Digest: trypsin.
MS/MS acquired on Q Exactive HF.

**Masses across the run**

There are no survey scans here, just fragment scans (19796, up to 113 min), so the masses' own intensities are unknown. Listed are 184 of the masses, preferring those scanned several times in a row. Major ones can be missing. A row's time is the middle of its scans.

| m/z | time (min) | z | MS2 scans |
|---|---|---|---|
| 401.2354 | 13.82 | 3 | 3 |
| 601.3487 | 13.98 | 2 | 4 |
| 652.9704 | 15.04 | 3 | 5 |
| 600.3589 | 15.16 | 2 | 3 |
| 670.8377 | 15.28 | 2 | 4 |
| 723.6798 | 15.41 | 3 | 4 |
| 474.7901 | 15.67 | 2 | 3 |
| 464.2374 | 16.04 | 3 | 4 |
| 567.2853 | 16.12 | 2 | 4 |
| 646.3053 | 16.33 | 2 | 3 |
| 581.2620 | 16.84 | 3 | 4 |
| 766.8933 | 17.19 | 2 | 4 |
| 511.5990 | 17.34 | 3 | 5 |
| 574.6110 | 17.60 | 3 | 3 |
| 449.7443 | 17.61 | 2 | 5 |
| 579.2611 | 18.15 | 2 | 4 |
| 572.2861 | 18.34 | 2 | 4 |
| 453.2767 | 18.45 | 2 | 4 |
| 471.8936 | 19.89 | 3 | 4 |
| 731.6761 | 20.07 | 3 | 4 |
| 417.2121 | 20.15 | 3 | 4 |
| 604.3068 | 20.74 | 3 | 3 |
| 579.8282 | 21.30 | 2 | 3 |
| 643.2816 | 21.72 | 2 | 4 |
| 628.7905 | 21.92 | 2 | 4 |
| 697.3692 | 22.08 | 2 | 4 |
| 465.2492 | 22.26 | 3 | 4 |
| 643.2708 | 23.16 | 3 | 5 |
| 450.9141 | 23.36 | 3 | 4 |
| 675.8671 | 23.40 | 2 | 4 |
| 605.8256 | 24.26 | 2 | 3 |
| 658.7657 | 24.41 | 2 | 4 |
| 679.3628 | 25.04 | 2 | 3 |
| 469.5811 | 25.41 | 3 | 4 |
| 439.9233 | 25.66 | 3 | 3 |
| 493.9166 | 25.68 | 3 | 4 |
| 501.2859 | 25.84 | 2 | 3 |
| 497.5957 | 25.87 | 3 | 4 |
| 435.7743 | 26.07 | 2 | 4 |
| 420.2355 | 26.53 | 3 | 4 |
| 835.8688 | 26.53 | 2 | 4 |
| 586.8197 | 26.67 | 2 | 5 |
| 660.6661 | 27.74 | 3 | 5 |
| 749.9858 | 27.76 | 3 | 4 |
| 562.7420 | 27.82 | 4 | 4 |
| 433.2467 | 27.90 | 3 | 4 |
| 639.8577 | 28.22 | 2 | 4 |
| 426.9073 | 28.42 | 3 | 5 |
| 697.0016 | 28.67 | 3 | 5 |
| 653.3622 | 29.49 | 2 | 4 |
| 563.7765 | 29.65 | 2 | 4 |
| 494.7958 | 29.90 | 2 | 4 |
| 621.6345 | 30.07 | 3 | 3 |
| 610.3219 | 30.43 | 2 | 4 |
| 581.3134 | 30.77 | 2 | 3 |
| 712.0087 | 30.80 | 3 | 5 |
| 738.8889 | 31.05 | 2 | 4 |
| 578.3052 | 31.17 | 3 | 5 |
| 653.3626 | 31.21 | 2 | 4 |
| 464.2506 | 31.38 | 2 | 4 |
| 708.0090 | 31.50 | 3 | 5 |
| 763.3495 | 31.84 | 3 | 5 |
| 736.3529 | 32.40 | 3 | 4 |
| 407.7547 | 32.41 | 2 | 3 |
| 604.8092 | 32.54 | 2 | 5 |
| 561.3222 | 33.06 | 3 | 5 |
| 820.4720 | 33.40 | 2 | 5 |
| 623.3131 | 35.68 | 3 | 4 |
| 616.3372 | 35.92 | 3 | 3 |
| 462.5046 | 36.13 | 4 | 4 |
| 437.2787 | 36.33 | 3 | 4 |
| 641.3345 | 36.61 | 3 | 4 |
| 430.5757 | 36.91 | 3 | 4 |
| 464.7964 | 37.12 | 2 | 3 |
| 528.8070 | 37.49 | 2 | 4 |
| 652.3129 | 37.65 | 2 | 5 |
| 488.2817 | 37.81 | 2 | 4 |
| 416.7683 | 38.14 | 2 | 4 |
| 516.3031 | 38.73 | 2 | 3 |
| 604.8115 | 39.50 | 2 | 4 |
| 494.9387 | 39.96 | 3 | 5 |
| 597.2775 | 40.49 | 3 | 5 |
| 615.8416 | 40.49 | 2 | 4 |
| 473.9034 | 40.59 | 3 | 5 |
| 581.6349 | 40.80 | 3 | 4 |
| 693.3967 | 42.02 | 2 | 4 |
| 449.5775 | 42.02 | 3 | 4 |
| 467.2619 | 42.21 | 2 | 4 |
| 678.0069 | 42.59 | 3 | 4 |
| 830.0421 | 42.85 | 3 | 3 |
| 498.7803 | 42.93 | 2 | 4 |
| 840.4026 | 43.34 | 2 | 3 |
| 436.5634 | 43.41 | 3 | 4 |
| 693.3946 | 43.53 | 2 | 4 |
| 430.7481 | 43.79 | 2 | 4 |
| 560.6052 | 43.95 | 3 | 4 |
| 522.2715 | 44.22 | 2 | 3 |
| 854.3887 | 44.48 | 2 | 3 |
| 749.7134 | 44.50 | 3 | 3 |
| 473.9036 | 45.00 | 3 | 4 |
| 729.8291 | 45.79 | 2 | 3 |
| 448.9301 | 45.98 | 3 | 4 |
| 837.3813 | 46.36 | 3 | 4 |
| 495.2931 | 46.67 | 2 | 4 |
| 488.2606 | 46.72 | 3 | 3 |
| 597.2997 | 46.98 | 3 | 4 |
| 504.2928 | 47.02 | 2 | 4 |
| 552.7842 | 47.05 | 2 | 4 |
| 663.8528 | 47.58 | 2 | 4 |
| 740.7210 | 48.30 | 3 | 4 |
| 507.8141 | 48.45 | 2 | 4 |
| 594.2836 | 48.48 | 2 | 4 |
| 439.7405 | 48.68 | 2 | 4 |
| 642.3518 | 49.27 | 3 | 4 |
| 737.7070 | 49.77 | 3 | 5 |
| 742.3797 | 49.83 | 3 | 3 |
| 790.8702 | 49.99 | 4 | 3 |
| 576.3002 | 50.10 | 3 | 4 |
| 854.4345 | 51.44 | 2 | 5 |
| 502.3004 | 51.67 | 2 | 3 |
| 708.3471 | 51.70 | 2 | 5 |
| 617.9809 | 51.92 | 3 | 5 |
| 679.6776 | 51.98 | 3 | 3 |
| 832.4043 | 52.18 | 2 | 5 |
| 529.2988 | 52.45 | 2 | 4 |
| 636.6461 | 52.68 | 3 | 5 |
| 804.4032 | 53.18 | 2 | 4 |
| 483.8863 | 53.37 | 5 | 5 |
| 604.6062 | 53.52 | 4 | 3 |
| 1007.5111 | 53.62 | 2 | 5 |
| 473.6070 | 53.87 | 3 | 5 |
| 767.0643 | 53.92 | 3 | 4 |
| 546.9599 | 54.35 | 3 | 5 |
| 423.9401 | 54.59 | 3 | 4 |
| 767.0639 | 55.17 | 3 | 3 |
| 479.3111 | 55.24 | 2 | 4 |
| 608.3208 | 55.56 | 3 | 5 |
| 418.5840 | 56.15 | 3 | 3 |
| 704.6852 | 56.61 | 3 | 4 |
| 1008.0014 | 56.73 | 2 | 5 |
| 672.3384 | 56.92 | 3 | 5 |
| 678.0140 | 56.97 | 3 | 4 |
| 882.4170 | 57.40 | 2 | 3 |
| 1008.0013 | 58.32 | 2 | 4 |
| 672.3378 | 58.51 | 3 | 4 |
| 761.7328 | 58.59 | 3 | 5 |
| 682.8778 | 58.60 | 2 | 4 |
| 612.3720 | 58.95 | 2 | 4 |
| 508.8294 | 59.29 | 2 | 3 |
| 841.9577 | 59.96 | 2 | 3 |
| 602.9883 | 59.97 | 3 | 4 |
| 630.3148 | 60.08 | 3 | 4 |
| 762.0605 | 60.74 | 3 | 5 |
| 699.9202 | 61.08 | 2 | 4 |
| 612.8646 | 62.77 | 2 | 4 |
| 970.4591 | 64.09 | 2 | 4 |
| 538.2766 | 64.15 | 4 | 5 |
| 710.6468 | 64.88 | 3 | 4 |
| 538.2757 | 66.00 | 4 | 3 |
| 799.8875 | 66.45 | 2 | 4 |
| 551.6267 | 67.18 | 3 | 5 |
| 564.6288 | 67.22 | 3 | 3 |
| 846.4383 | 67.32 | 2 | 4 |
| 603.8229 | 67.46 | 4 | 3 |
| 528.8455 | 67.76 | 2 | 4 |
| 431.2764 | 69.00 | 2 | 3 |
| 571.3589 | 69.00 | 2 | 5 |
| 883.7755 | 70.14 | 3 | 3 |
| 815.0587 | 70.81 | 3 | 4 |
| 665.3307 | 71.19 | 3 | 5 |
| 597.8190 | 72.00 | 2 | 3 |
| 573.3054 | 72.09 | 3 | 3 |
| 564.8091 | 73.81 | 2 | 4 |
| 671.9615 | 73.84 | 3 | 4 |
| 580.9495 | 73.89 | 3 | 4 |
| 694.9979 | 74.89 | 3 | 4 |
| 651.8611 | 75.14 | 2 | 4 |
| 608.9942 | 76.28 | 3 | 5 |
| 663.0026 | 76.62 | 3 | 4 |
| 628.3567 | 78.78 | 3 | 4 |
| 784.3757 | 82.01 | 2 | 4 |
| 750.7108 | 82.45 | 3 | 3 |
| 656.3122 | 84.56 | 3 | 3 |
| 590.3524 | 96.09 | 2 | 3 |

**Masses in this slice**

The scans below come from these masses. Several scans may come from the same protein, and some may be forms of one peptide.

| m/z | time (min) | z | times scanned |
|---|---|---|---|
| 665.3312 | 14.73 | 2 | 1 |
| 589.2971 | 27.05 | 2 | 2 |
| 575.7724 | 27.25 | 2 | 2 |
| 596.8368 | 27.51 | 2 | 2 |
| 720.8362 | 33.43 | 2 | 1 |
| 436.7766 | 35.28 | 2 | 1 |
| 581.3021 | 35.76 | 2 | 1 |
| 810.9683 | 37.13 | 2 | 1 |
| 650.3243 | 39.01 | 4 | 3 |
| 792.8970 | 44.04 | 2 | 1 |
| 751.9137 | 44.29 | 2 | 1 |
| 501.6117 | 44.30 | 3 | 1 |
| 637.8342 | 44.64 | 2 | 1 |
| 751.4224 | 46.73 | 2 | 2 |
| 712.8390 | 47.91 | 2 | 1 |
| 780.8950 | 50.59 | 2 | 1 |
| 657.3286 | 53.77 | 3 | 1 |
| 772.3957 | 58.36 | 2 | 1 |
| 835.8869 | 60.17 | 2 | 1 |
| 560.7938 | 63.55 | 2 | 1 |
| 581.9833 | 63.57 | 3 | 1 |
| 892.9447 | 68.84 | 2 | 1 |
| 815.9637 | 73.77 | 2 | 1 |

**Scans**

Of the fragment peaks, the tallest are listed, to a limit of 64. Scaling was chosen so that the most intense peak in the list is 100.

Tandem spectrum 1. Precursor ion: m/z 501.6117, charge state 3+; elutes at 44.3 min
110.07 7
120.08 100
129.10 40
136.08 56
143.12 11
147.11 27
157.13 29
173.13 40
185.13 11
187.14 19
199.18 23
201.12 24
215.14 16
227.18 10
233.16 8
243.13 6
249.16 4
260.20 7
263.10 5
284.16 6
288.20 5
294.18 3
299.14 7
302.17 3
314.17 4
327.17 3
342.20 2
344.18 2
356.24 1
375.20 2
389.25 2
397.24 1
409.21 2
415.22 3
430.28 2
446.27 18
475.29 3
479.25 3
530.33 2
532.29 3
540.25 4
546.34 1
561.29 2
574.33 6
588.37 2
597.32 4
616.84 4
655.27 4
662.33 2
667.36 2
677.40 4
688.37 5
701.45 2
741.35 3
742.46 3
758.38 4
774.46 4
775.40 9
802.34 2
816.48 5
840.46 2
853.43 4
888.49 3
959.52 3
Best candidate: SLTLEAISNQGTIR
Confidence: secure, 99%
Next best: none
Interpreted peaks: y2 at 288.20 | y3 at 389.25 | y4 at 446.27 | y5 at 574.33 | y6 at 688.37 | y7 at 775.40 | y8 at 888.49 | y9 at 959.52 | b2 at 201.12 | b3 at 302.17 | y7-NH3 at 758.38 | b3-H2O at 284.16 | b4-H2O at 397.24 | b6-H2O at 597.32 | a2 at 173.13 | LEA internal at 314.17 | TLE internal at 344.18 | TLEA internal at 415.22

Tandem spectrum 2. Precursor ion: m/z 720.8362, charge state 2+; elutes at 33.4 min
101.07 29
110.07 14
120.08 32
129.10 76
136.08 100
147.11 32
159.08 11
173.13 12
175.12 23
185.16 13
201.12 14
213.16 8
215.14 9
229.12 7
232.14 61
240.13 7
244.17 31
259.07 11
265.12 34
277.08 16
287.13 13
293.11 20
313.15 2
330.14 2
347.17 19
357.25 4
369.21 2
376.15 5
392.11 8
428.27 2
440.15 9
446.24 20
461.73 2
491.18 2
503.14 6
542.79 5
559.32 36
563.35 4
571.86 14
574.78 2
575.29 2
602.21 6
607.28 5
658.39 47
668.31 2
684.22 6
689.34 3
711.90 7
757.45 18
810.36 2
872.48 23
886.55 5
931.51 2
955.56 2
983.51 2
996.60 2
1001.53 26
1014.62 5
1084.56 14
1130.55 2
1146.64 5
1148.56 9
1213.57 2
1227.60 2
Best candidate: YEM(ox)EDVVIVDGR
Confidence: secure, 99%
Next best: none
Interpreted peaks: y1 at 175.12 | y2 at 232.14 | y3 at 347.17 | y4 at 446.24 | y5 at 559.32 | y6 at 658.39 | y7 at 757.45 | y8 at 872.48 | y9 at 1001.53 | y10 at 1148.56 | y10 2+ at 574.78 | b2 at 293.11 | b3 at 440.15 | b5 at 684.22 | y3-NH3 at 330.14 | y9-H2O at 983.51 | y10-CH4SO at 1084.56 | y10-H2O at 1130.55 | y10-CH4SO 2+ at 542.79 | b3-CH4SO at 376.15 | a2 at 265.12 | VI-CO internal at 185.16 | VI internal at 213.16 | EM(ox)-H2O internal at 259.07 | EM(ox) internal at 277.08 | M(ox)ED internal at 392.11 | M(ox)EDV internal at 491.18 | imm Y at 136.08 | y10 2+ 13C at 575.29

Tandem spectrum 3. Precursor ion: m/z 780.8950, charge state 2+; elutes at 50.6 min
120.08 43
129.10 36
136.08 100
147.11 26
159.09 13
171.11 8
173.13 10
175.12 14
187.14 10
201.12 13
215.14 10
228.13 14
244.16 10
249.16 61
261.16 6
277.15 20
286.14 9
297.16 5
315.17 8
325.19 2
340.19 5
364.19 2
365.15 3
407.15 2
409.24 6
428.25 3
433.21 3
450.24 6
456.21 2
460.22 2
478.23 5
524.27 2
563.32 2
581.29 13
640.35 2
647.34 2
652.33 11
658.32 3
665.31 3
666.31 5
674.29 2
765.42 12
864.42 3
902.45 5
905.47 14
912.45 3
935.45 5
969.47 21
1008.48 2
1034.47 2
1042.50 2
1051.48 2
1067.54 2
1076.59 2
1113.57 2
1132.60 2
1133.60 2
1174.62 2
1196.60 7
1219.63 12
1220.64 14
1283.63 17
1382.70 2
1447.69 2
Best candidate: IYSGGLGM(ox)LAGDYVK selected as M+1
Confidence: secure, 99%
Next best: none
Interpreted peaks: y1 at 147.11 | y3 at 409.24 | y4 at 524.27 | y5 at 581.29 | y6 at 652.33 | y7 at 765.42 | y8 at 912.45 | y9 at 969.47 | y12 at 1196.60 | y13 at 1283.63 | b2 at 277.15 | b3 at 364.19 | b5 at 478.23 | y1-H2O at 129.10 | y9-CH4SO at 905.47 | y12-CH4SO at 1132.60 | y13-CH4SO at 1219.63 | y14-CH4SO at 1382.70 | b5-H2O at 460.22 | a2 at 249.16 | a5 at 450.24 | GL internal at 171.11 | GGL internal at 228.13 | SGGL internal at 315.17 | YSGG internal at 365.15 | AGDY internal at 407.15 | imm Y at 136.08 | y12-CH4SO 13C at 1133.60 | y13-CH4SO 13C at 1220.64

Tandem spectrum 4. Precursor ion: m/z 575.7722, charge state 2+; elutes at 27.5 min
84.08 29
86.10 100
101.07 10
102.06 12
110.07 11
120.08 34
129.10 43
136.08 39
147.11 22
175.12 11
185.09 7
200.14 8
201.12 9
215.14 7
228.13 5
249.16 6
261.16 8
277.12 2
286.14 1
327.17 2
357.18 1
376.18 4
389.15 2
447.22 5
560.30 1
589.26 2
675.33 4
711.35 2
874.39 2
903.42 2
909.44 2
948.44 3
Best candidate: TTSWDLAN(deam)NK
Confidence: probable, 90%
Next best: TTSWDLANN(deam)K - outside chance, 5%
Interpreted peaks for the first candidate: y1 at 147.11 | y2 at 261.16 | y3 at 376.18 | y4 at 447.22 | y5 at 560.30 | y6 at 675.33 | y8 at 948.44 | y1-H2O at 129.10 | b2-H2O at 185.09 | SWD internal at 389.15 | imm K-NH3 at 84.08 | imm L/I at 86.10

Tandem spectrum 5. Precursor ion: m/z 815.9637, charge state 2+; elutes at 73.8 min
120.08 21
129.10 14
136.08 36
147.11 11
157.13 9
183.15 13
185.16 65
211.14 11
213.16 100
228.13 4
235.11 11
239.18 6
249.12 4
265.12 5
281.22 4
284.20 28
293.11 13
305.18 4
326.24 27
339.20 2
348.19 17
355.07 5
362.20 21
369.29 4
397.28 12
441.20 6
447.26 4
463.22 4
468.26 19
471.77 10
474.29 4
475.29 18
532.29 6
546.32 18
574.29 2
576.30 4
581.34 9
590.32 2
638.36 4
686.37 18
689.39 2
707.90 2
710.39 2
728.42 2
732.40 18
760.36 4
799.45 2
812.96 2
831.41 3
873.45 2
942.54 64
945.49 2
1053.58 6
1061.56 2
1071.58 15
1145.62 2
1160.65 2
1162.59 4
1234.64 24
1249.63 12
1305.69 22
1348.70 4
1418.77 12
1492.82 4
Best candidate: IVIAYEPIWAIGTGK
Confidence: secure, 99%
Next best: none
Interpreted peaks: y1 at 147.11 | y3 at 305.18 | y4 at 362.20 | y5 at 475.29 | y6 at 546.32 | y7 at 732.40 | y9 at 942.54 | y9 2+ at 471.77 | y10 at 1071.58 | y11 at 1234.64 | y12 at 1305.69 | y13 at 1418.77 | b2 at 213.16 | b3 at 326.24 | b4 at 397.28 | b6 at 689.39 | y1-H2O at 129.10 | a2 at 185.16 | a4 at 369.29 | PI-CO internal at 183.15 | PI internal at 211.14 | AY internal at 235.11 | YE-CO internal at 265.12 | VIA internal at 284.20 | YE internal at 293.11 | IAY internal at 348.19 | VIAY internal at 447.26 | PIWA internal at 468.26 | PIWAI internal at 581.34 | PIWAIG internal at 638.36 | imm Y at 136.08

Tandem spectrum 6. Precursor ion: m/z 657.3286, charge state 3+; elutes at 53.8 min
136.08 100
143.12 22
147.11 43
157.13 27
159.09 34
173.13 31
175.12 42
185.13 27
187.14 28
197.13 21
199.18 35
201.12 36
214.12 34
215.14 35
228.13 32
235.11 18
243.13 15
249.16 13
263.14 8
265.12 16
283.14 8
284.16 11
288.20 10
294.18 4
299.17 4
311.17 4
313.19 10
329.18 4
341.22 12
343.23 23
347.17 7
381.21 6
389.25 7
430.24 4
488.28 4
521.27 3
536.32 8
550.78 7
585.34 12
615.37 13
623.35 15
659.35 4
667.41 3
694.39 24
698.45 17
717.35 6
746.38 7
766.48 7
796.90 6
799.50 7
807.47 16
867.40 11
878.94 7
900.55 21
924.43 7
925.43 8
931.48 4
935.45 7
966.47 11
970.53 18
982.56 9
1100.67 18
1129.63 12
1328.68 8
Best candidate: VNYTYDDKYLASFTIR selected as M+1
Confidence: secure, 99%
Next best: none
Interpreted peaks: y1 at 175.12 | y2 at 288.20 | y3 at 389.25 | y4 at 536.32 | y5 at 623.35 | y6 at 694.39 | y7 at 807.47 | y8 at 970.53 | y11 at 1328.68 | y12 2+ at 746.38 | y13 2+ at 796.90 | y15 2+ at 935.45 | b2 at 214.12 | imm Y at 136.08

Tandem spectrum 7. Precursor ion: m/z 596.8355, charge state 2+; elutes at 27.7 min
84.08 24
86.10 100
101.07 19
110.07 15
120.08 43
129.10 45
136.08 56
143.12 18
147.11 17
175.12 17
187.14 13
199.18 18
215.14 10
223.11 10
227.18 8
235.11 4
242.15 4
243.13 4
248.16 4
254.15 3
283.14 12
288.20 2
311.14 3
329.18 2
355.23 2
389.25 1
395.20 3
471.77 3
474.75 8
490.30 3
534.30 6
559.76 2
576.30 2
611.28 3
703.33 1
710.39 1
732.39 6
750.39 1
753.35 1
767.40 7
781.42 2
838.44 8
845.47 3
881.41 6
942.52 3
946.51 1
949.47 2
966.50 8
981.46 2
Best candidate: IIQAGGYTTIR
Confidence: secure, 99%
Next best: none
Interpreted peaks: y1 at 175.12 | y2 at 288.20 | y3 at 389.25 | y4 at 490.30 | y6 at 710.39 | y7 at 767.40 | y8 at 838.44 | y9 at 966.50 | b2 at 227.18 | b3 at 355.23 | y9-NH3 at 949.47 | y9-H2O 2+ at 474.75 | a2 at 199.18 | TI-CO internal at 187.14 | TI internal at 215.14 | IQ internal at 242.15 | imm L/I at 86.10 | imm Q at 101.07 | imm Y at 136.08

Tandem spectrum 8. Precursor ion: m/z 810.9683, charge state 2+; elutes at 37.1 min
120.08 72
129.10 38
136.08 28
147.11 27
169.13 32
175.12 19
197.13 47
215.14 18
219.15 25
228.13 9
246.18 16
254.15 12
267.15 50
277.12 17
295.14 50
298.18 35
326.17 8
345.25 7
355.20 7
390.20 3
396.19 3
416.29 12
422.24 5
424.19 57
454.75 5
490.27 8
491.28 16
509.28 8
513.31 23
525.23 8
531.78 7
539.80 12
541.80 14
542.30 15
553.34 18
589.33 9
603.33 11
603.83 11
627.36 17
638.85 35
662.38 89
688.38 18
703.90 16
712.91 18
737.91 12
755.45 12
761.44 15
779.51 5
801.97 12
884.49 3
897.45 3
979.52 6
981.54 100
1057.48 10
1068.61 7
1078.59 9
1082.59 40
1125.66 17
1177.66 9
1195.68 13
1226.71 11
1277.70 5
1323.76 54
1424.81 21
Best candidate: VPTPTGSTTILHAVVK
Confidence: secure, 99%
Next best: none
Interpreted peaks: y1 at 147.11 | y2 at 246.18 | y3 at 345.25 | y4 at 416.29 | y5 at 553.34 | y7 at 779.51 | y11 at 1125.66 | y12 at 1226.71 | y13 at 1323.76 | y13 2+ at 662.38 | y14 at 1424.81 | y14 2+ at 712.91 | y15 2+ at 761.44 | b2 at 197.13 | b3 at 298.18 | b12 2+ at 603.33 | b13 2+ at 638.85 | b14 2+ at 688.38 | b15 2+ at 737.91 | y1-H2O at 129.10 | y14-H2O 2+ at 703.90 | a2 at 169.13 | precursor-H2O 2+ at 801.97 | TI internal at 215.14 | b12 2+ 13C at 603.83
Likely also present: FFEITPEKNPQLR, 2+, precursor 809.93. Ions: y1 at 175.12 | b2 at 295.14 | b3 at 424.19 | y4 at 513.31 | y5 at 627.36 | y6 at 755.45 | y7 at 884.49 | y8 at 981.54 | y9 at 1082.59 | y10 at 1195.68

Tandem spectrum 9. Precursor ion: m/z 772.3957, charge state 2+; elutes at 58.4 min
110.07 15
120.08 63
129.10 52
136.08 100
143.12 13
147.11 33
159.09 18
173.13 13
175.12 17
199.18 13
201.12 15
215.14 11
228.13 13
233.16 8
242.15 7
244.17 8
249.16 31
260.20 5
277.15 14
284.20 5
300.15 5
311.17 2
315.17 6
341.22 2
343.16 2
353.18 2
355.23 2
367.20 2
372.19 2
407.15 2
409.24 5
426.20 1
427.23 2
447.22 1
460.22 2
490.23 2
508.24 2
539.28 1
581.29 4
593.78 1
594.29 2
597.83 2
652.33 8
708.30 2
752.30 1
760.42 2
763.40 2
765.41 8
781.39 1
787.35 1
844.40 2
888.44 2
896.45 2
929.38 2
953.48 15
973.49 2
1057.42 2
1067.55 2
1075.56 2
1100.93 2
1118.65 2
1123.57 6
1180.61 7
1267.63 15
Best candidate: IYSGGLGMLAGDYVK
Confidence: secure, 99%
Next best: none
Interpreted peaks: y1 at 147.11 | y3 at 409.24 | y5 at 581.29 | y6 at 652.33 | y7 at 765.41 | y8 at 896.45 | y9 at 953.48 | y11 at 1123.57 | y12 at 1180.61 | y13 at 1267.63 | b2 at 277.15 | y1-H2O at 129.10 | b5-H2O at 460.22 | a2 at 249.16 | GGL internal at 228.13 | LAG internal at 242.15 | SGGL internal at 315.17 | AGDY internal at 407.15 | imm Y at 136.08

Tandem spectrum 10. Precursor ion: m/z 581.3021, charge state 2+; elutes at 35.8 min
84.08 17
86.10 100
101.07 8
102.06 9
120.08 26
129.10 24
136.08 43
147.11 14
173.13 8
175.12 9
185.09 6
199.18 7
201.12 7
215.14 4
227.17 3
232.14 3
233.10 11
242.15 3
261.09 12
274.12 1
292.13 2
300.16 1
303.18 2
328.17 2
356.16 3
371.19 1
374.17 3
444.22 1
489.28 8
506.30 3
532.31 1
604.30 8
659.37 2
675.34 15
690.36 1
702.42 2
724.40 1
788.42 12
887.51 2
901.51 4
Best candidate: EMILADSVAGR
Confidence: secure, 99%
Next best: none
Interpreted peaks: y1 at 175.12 | y2 at 232.14 | y3 at 303.18 | y5 at 489.28 | y6 at 604.30 | y7 at 675.34 | y8 at 788.42 | y9 at 901.51 | b2 at 261.09 | b3 at 374.17 | b3-H2O at 356.16 | a1 at 102.06 | a2 at 233.10 | IL-CO internal at 199.18 | IL internal at 227.17 | LAD internal at 300.16 | imm L/I at 86.10

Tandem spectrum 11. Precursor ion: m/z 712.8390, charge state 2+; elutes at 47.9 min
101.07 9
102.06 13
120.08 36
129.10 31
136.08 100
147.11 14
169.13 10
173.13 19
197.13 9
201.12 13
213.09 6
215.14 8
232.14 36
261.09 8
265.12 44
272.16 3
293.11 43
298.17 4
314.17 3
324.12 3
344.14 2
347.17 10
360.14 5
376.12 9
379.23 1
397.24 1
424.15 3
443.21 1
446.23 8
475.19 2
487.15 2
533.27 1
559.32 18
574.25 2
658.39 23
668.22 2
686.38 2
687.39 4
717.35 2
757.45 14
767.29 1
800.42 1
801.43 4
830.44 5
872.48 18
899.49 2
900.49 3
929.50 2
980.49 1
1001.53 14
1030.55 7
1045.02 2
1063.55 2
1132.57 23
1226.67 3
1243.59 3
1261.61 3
Compared with scan 2, the neutral mass is about 15.99 Da lighter. The peaks in common include scan 2's y2, y3, y4, y5, y6, y7, y8 and y9. Shifted by that mass: that scan's b3 to 424.15, b5 to 668.22, y10 to 1132.57.
Best candidate: YEMEDVVIVDGR
Confidence: secure, 99%
Next best: none
Interpreted peaks: y2 at 232.14 | y3 at 347.17 | y4 at 446.23 | y5 at 559.32 | y6 at 658.39 | y7 at 757.45 | y7 2+ at 379.23 | y8 at 872.48 | y9 at 1001.53 | y10 at 1132.57 | y11 at 1261.61 | b2 at 293.11 | b3 at 424.15 | b5 at 668.22 | b6 at 767.29 | y11-H2O at 1243.59 | a2 at 265.12 | EM internal at 261.09 | DVV internal at 314.17 | EDV internal at 344.14 | MED internal at 376.12 | EDVV internal at 443.21 | MEDV internal at 475.19 | imm E at 102.06 | imm Y at 136.08

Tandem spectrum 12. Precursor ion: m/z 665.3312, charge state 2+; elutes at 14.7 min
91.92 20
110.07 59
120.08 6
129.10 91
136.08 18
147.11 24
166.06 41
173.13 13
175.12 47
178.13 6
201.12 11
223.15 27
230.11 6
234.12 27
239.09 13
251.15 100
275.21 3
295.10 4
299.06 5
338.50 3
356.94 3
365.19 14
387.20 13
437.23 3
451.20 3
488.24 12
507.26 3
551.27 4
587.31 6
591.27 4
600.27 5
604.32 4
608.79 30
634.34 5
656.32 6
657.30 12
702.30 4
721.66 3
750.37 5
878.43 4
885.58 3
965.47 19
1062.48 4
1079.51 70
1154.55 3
Best candidate: LHNSQYVTPDR
Confidence: secure, 99%
Next best: none
Interpreted peaks: y1 at 175.12 | y3 at 387.20 | y4 at 488.24 | y5 at 587.31 | y6 at 750.37 | y7 at 878.43 | y8 at 965.47 | y9 at 1079.51 | y10 2+ at 608.79 | b2 at 251.15 | b3 at 365.19 | y9-NH3 at 1062.48 | y10-NH3 2+ at 600.27 | a2 at 223.15 | precursor-H2O 2+ at 656.32 | VT-CO internal at 173.13 | VT internal at 201.12 | imm H at 110.07 | imm Y at 136.08

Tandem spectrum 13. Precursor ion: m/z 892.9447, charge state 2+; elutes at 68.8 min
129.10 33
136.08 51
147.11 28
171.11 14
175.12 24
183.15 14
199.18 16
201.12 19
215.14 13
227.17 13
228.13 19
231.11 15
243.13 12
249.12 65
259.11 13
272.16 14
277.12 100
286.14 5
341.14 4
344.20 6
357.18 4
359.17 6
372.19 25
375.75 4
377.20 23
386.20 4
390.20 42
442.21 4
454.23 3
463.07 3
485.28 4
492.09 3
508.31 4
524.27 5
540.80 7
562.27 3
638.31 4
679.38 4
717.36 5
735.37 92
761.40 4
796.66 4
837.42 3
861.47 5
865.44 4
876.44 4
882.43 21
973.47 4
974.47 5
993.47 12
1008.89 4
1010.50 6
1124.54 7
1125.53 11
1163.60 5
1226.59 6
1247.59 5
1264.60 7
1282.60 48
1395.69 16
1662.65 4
Best candidate: EFLLGTNQFPNFTEK
Confidence: secure, 99%
Next best: none
Interpreted peaks: y1 at 147.11 | y3 at 377.20 | y4 at 524.27 | y5 at 638.31 | y6 at 735.37 | y7 at 882.43 | y8 at 1010.50 | y9 at 1124.54 | y11 at 1282.60 | y12 at 1395.69 | b2 at 277.12 | b3 at 390.20 | y1-H2O at 129.10 | y6-H2O at 717.36 | y8-NH3 at 993.47 | y11-H2O at 1264.60 | b2-H2O at 259.11 | b3-H2O at 372.19 | b4-H2O at 485.28 | a2 at 249.12 | LG internal at 171.11 | LL-CO internal at 199.18 | LL internal at 227.17 | LGT internal at 272.16 | FPN internal at 359.17 | LGTN internal at 386.20

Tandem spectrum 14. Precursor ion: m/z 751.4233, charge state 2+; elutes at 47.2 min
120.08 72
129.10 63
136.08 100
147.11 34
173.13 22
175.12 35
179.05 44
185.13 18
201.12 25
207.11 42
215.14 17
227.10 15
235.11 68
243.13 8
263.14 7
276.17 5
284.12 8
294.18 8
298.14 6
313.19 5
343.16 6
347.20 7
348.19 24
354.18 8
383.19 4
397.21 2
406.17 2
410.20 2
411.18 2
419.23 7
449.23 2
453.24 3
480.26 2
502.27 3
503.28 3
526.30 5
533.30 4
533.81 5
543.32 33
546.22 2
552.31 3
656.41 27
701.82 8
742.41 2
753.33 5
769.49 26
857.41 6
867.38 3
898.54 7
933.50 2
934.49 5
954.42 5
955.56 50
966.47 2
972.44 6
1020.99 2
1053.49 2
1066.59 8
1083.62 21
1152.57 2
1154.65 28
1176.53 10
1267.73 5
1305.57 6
Best candidate: AYIAQGEILPVATR
Confidence: secure, 99%
Next best: none
Interpreted peaks: y1 at 175.12 | y2 at 276.17 | y3 at 347.20 | y5 at 543.32 | y6 at 656.41 | y7 at 769.49 | y8 at 898.54 | y9 at 955.56 | y10 at 1083.62 | y11 at 1154.65 | y12 at 1267.73 | b2 at 235.11 | b3 at 348.19 | b4 at 419.23 | y5-NH3 at 526.30 | y10-NH3 at 1066.59 | y10-H2O 2+ at 533.30 | a2 at 207.11 | IA internal at 185.13 | EI-CO internal at 215.14 | EI internal at 243.13 | IAQ internal at 313.19 | imm Y at 136.08 | y10-H2O 2+ 13C at 533.81

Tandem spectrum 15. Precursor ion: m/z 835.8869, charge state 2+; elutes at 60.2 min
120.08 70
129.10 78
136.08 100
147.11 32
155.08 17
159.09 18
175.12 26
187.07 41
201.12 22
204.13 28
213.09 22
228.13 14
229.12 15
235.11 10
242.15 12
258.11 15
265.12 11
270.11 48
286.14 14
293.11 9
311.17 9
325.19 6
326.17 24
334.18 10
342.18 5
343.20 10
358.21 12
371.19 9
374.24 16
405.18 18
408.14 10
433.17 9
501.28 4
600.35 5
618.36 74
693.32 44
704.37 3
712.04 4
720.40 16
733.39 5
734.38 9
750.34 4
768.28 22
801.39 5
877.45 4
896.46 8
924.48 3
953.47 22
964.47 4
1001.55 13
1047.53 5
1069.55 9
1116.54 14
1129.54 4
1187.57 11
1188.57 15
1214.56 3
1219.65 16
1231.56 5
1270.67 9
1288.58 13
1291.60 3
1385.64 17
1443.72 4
Best candidate: GEVPGDYGYDPFGLGK
Confidence: secure, 99%
Next best: none
Interpreted peaks: y1 at 147.11 | y2 at 204.13 | y4 at 374.24 | y6 at 618.36 | y7 at 733.39 | y9 at 953.47 | y10 at 1116.54 | y11 at 1231.56 | y12 at 1288.58 | y13 at 1385.64 | y13 2+ at 693.32 | b2 at 187.07 | b3 at 286.14 | y1-H2O at 129.10 | PG internal at 155.08 | EV-CO internal at 201.12 | DP internal at 213.09 | GLG internal at 228.13 | EV internal at 229.12 | PGD internal at 270.11 | EVP internal at 326.17 | PGDY internal at 433.17 | imm F at 120.08 | imm Y at 136.08

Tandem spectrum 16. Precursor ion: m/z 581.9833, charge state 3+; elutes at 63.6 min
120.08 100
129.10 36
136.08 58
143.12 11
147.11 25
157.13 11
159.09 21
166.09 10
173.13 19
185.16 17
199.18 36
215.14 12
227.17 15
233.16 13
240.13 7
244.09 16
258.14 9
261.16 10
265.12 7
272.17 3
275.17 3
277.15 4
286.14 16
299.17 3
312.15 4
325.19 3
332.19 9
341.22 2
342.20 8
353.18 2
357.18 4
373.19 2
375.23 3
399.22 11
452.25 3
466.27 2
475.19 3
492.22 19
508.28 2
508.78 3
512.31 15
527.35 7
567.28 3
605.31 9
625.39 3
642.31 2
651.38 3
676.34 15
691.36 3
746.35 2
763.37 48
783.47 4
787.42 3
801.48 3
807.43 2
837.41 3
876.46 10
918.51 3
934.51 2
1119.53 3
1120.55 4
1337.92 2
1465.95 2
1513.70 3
Best candidate: IIDVAINEISAIC(cam)GQK
Confidence: secure, 99%
Next best: none
Interpreted peaks: y1 at 147.11 | y2 at 275.17 | y3 at 332.19 | y4 at 492.22 | y5 at 605.31 | y6 at 676.34 | y7 at 763.37 | y8 at 876.46 | b2 at 227.17 | b3 at 342.20 | b5 at 512.31 | b6 at 625.39 | y1-H2O at 129.10 | y2-NH3 at 258.14 | y4-NH3 at 475.19 | y7-NH3 at 746.35 | y7-H2O 2+ at 373.19 | a2 at 199.18 | DVA internal at 286.14 | AIN internal at 299.17 | INE internal at 357.18 | IDVA internal at 399.22

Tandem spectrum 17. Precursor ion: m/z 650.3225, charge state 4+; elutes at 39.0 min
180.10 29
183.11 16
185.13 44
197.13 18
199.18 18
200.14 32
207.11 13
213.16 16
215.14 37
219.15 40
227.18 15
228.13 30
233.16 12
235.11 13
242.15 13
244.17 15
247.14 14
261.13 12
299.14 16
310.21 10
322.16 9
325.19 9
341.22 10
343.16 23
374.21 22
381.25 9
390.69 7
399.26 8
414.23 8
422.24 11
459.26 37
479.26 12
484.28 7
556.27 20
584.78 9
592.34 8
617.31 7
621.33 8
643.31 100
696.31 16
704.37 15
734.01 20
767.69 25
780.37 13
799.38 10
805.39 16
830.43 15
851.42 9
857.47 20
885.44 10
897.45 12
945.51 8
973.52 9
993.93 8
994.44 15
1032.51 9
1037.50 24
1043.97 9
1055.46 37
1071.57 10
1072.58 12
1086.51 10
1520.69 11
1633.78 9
Best candidate: AILTLVNNDDRDSYNLHPGDAQR selected as M+1
Confidence: outside chance, 35%
Next best: AILTLVN(deam)NDDRDSYNLHPGDAQR - outside chance, 20%; AILTLVNN(deam)DDRDSYNLHPGDAQR - outside chance, 15%; AILTLVNNDDRDSYN(deam)LHPGDAQR - outside chance, 15%; another sequence or form - outside chance, 15%
Interpreted peaks for the first candidate: y3 at 374.21 | y6 at 643.31 | y6 2+ at 322.16 | y7 at 780.37 | y7 2+ at 390.69 | y17 2+ at 993.93 | b2 at 185.13 | b4 at 399.26 | b4-H2O at 381.25 | y17 2+ 13C at 994.44

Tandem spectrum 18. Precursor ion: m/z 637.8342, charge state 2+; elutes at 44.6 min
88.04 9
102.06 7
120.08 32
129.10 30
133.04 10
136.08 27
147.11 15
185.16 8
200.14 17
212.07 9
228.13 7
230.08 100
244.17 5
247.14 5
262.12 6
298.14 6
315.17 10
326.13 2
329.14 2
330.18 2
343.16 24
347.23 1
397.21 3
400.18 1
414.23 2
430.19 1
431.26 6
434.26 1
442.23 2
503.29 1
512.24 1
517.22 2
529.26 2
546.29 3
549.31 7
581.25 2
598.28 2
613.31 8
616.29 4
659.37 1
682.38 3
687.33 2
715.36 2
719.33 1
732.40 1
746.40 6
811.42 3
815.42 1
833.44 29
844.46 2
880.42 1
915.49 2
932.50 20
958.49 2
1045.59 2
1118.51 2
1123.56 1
Best candidate: DNIVSSLDNVAK
Confidence: secure, 99%
Next best: none
Interpreted peaks: y1 at 147.11 | y4 at 431.26 | y5 at 546.29 | y6 at 659.37 | y7 at 746.40 | y8 at 833.44 | y9 at 932.50 | y10 at 1045.59 | b2 at 230.08 | b3 at 343.16 | b4 at 442.23 | b5 at 529.26 | b6 at 616.29 | y1-H2O at 129.10 | y2-H2O at 200.14 | y4-NH3 at 414.23 | y8-H2O at 815.42 | b2-H2O at 212.07 | b3-NH3 at 326.13 | b5-NH3 at 512.24 | b6-H2O at 598.28 | a1 at 88.04 | a3 at 315.17 | NI internal at 228.13 | DNV internal at 329.14 | DNVA internal at 400.18 | SLDN internal at 430.19

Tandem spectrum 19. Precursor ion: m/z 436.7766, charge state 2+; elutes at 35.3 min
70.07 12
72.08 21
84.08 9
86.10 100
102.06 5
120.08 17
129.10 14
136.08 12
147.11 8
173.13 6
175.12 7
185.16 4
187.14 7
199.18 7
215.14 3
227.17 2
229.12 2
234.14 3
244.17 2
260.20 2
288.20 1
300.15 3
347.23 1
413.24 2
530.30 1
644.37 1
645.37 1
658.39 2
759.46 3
Best candidate: AVELILSK
Confidence: probable, 85%
Next best: another sequence or form - outside chance, 15%
Interpreted peaks: y1 at 147.11 | y2 at 234.14 | y3 at 347.23 | b3 at 300.15 | b4 at 413.24 | y1-H2O at 129.10 | LI-CO internal at 199.18 | LI internal at 227.17 | VE internal at 229.12 | imm V at 72.08 | imm K-NH3 at 84.08 | imm L/I at 86.10 | imm E at 102.06

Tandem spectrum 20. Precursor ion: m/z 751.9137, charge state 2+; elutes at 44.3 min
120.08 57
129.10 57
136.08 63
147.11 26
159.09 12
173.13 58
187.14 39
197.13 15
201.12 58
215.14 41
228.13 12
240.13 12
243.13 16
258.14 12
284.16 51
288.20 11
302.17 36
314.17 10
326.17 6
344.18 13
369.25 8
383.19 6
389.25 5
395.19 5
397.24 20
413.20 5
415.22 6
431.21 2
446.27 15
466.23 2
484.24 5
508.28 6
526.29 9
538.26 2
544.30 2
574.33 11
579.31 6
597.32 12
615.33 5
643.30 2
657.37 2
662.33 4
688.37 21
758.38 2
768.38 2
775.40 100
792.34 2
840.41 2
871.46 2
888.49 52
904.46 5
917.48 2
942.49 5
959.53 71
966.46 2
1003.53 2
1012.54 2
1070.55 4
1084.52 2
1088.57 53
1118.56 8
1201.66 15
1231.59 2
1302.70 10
The same neutral mass as scan 1, at another charge and at about the same time. The peaks in common include that scan's y2, y3, y4, y5, y6, y7, y8 and y9.
Best candidate: SLTLEAISNQGTIR
Confidence: secure, 99%
Next best: none
Interpreted peaks: y2 at 288.20 | y3 at 389.25 | y4 at 446.27 | y5 at 574.33 | y6 at 688.37 | y7 at 775.40 | y8 at 888.49 | y9 at 959.53 | y10 at 1088.57 | y11 at 1201.66 | y12 at 1302.70 | b2 at 201.12 | b3 at 302.17 | b5 at 544.30 | b6 at 615.33 | y7-NH3 at 758.38 | y8-NH3 at 871.46 | y9-NH3 at 942.49 | y10-H2O at 1070.55 | b3-H2O at 284.16 | b4-H2O at 397.24 | b5-H2O at 526.29 | b6-H2O at 597.32 | a2 at 173.13 | LT-CO internal at 187.14 | LT-H2O internal at 197.13 | LT internal at 215.14 | LE internal at 243.13 | LEA internal at 314.17 | TLE-H2O internal at 326.17 | TLE internal at 344.18 | TLEA internal at 415.22

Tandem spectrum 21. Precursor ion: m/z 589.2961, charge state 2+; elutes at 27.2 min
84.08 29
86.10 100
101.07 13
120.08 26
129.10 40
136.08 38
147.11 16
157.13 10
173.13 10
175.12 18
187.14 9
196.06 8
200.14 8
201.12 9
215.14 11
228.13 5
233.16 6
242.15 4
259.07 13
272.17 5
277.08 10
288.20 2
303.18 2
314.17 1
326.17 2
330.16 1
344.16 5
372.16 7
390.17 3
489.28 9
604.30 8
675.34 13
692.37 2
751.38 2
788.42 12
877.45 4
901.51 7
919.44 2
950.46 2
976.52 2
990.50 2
Relative to scan 10, the neutral mass is about 15.99 Da heavier. Shared peaks include that scan's y1, y3, y5, y6, y7, y8 and y9. Moved by the same mass: scan 10's b2 to 277.08, b3 to 390.17.
Best candidate: EM(ox)ILADSVAGR
Confidence: secure, 99%
Next best: none
Interpreted peaks: y1 at 175.12 | y3 at 303.18 | y5 at 489.28 | y6 at 604.30 | y7 at 675.34 | y8 at 788.42 | y9 at 901.51 | b2 at 277.08 | b3 at 390.17 | b2-H2O at 259.07 | b3-CH4SO at 326.17 | b3-H2O at 372.16 | VAG internal at 228.13 | imm L/I at 86.10

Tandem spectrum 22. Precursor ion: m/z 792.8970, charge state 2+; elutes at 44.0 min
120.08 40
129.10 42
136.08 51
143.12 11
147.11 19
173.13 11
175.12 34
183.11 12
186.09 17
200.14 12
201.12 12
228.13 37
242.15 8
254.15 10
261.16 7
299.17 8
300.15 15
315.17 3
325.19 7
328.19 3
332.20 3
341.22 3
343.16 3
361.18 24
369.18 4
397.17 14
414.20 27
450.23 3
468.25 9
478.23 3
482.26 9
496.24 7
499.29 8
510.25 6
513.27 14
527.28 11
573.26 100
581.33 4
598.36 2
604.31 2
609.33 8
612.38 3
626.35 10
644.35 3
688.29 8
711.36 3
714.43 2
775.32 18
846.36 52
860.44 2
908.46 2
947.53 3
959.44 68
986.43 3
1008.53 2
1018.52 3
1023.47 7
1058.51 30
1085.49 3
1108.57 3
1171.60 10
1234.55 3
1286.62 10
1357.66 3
Best candidate: LNADLVIASDPDADR
Confidence: secure, 99%
Next best: none
Interpreted peaks: y1 at 175.12 | y3 at 361.18 | y5 at 573.26 | y6 at 688.29 | y7 at 775.32 | y8 at 846.36 | y9 at 959.44 | y10 at 1058.51 | y11 at 1171.60 | y12 at 1286.62 | y13 at 1357.66 | b2 at 228.13 | b3 at 299.17 | b4 at 414.20 | b5 at 527.28 | b6 at 626.35 | b4-NH3 at 397.17 | b5-NH3 at 510.25 | b6-NH3 at 609.33 | a2 at 200.14 | a5 at 499.29 | a6 at 598.36 | NA internal at 186.09 | ADL internal at 300.15 | DLV internal at 328.19

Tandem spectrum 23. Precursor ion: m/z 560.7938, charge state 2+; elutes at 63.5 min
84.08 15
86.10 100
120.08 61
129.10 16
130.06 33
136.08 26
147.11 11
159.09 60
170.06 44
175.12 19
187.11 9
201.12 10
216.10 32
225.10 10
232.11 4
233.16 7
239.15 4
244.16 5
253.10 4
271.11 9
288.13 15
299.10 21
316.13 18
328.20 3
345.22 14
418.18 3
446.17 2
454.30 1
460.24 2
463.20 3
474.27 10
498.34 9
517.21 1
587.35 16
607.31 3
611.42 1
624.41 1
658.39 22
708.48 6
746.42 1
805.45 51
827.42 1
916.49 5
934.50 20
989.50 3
Best candidate: WEFALEGLR
Confidence: secure, 99%
Next best: none
Interpreted peaks: y1 at 175.12 | y3 at 345.22 | y4 at 474.27 | y5 at 587.35 | y6 at 658.39 | y7 at 805.45 | y8 at 934.50 | b2 at 316.13 | b3 at 463.20 | y3-NH3 at 328.20 | y8-H2O at 916.49 | a2 at 288.13 | imm L/I at 86.10 | imm F at 120.08 | imm W at 159.09

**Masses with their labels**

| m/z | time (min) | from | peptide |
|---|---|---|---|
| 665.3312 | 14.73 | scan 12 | LHNSQYVTPDR |
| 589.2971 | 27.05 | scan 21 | EM(ox)ILADSVAGR |
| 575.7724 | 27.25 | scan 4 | TTSWDLAN(deam)NK (site uncertain) |
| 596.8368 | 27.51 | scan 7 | IIQAGGYTTIR |
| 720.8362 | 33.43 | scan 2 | YEM(ox)EDVVIVDGR |
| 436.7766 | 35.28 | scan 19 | AVELILSK |
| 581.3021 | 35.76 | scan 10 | EMILADSVAGR |
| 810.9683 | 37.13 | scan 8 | VPTPTGSTTILHAVVK |
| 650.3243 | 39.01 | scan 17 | AILTLVNNDDRDSYNLHPGDAQR selected as M+1 (modification uncertain) |
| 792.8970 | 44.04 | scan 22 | LNADLVIASDPDADR |
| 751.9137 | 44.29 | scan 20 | SLTLEAISNQGTIR |
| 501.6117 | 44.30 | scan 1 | SLTLEAISNQGTIR |
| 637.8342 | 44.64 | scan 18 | DNIVSSLDNVAK |
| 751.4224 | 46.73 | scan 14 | AYIAQGEILPVATR |
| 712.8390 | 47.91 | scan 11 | YEMEDVVIVDGR |
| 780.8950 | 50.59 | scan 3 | IYSGGLGM(ox)LAGDYVK selected as M+1 |
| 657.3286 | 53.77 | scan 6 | VNYTYDDKYLASFTIR selected as M+1 |
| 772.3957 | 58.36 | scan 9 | IYSGGLGMLAGDYVK |
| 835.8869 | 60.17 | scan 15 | GEVPGDYGYDPFGLGK |
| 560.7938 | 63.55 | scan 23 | WEFALEGLR |
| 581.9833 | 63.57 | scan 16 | IIDVAINEISAIC(cam)GQK |
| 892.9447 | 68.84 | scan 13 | EFLLGTNQFPNFTEK |
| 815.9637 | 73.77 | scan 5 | IVIAYEPIWAIGTGK |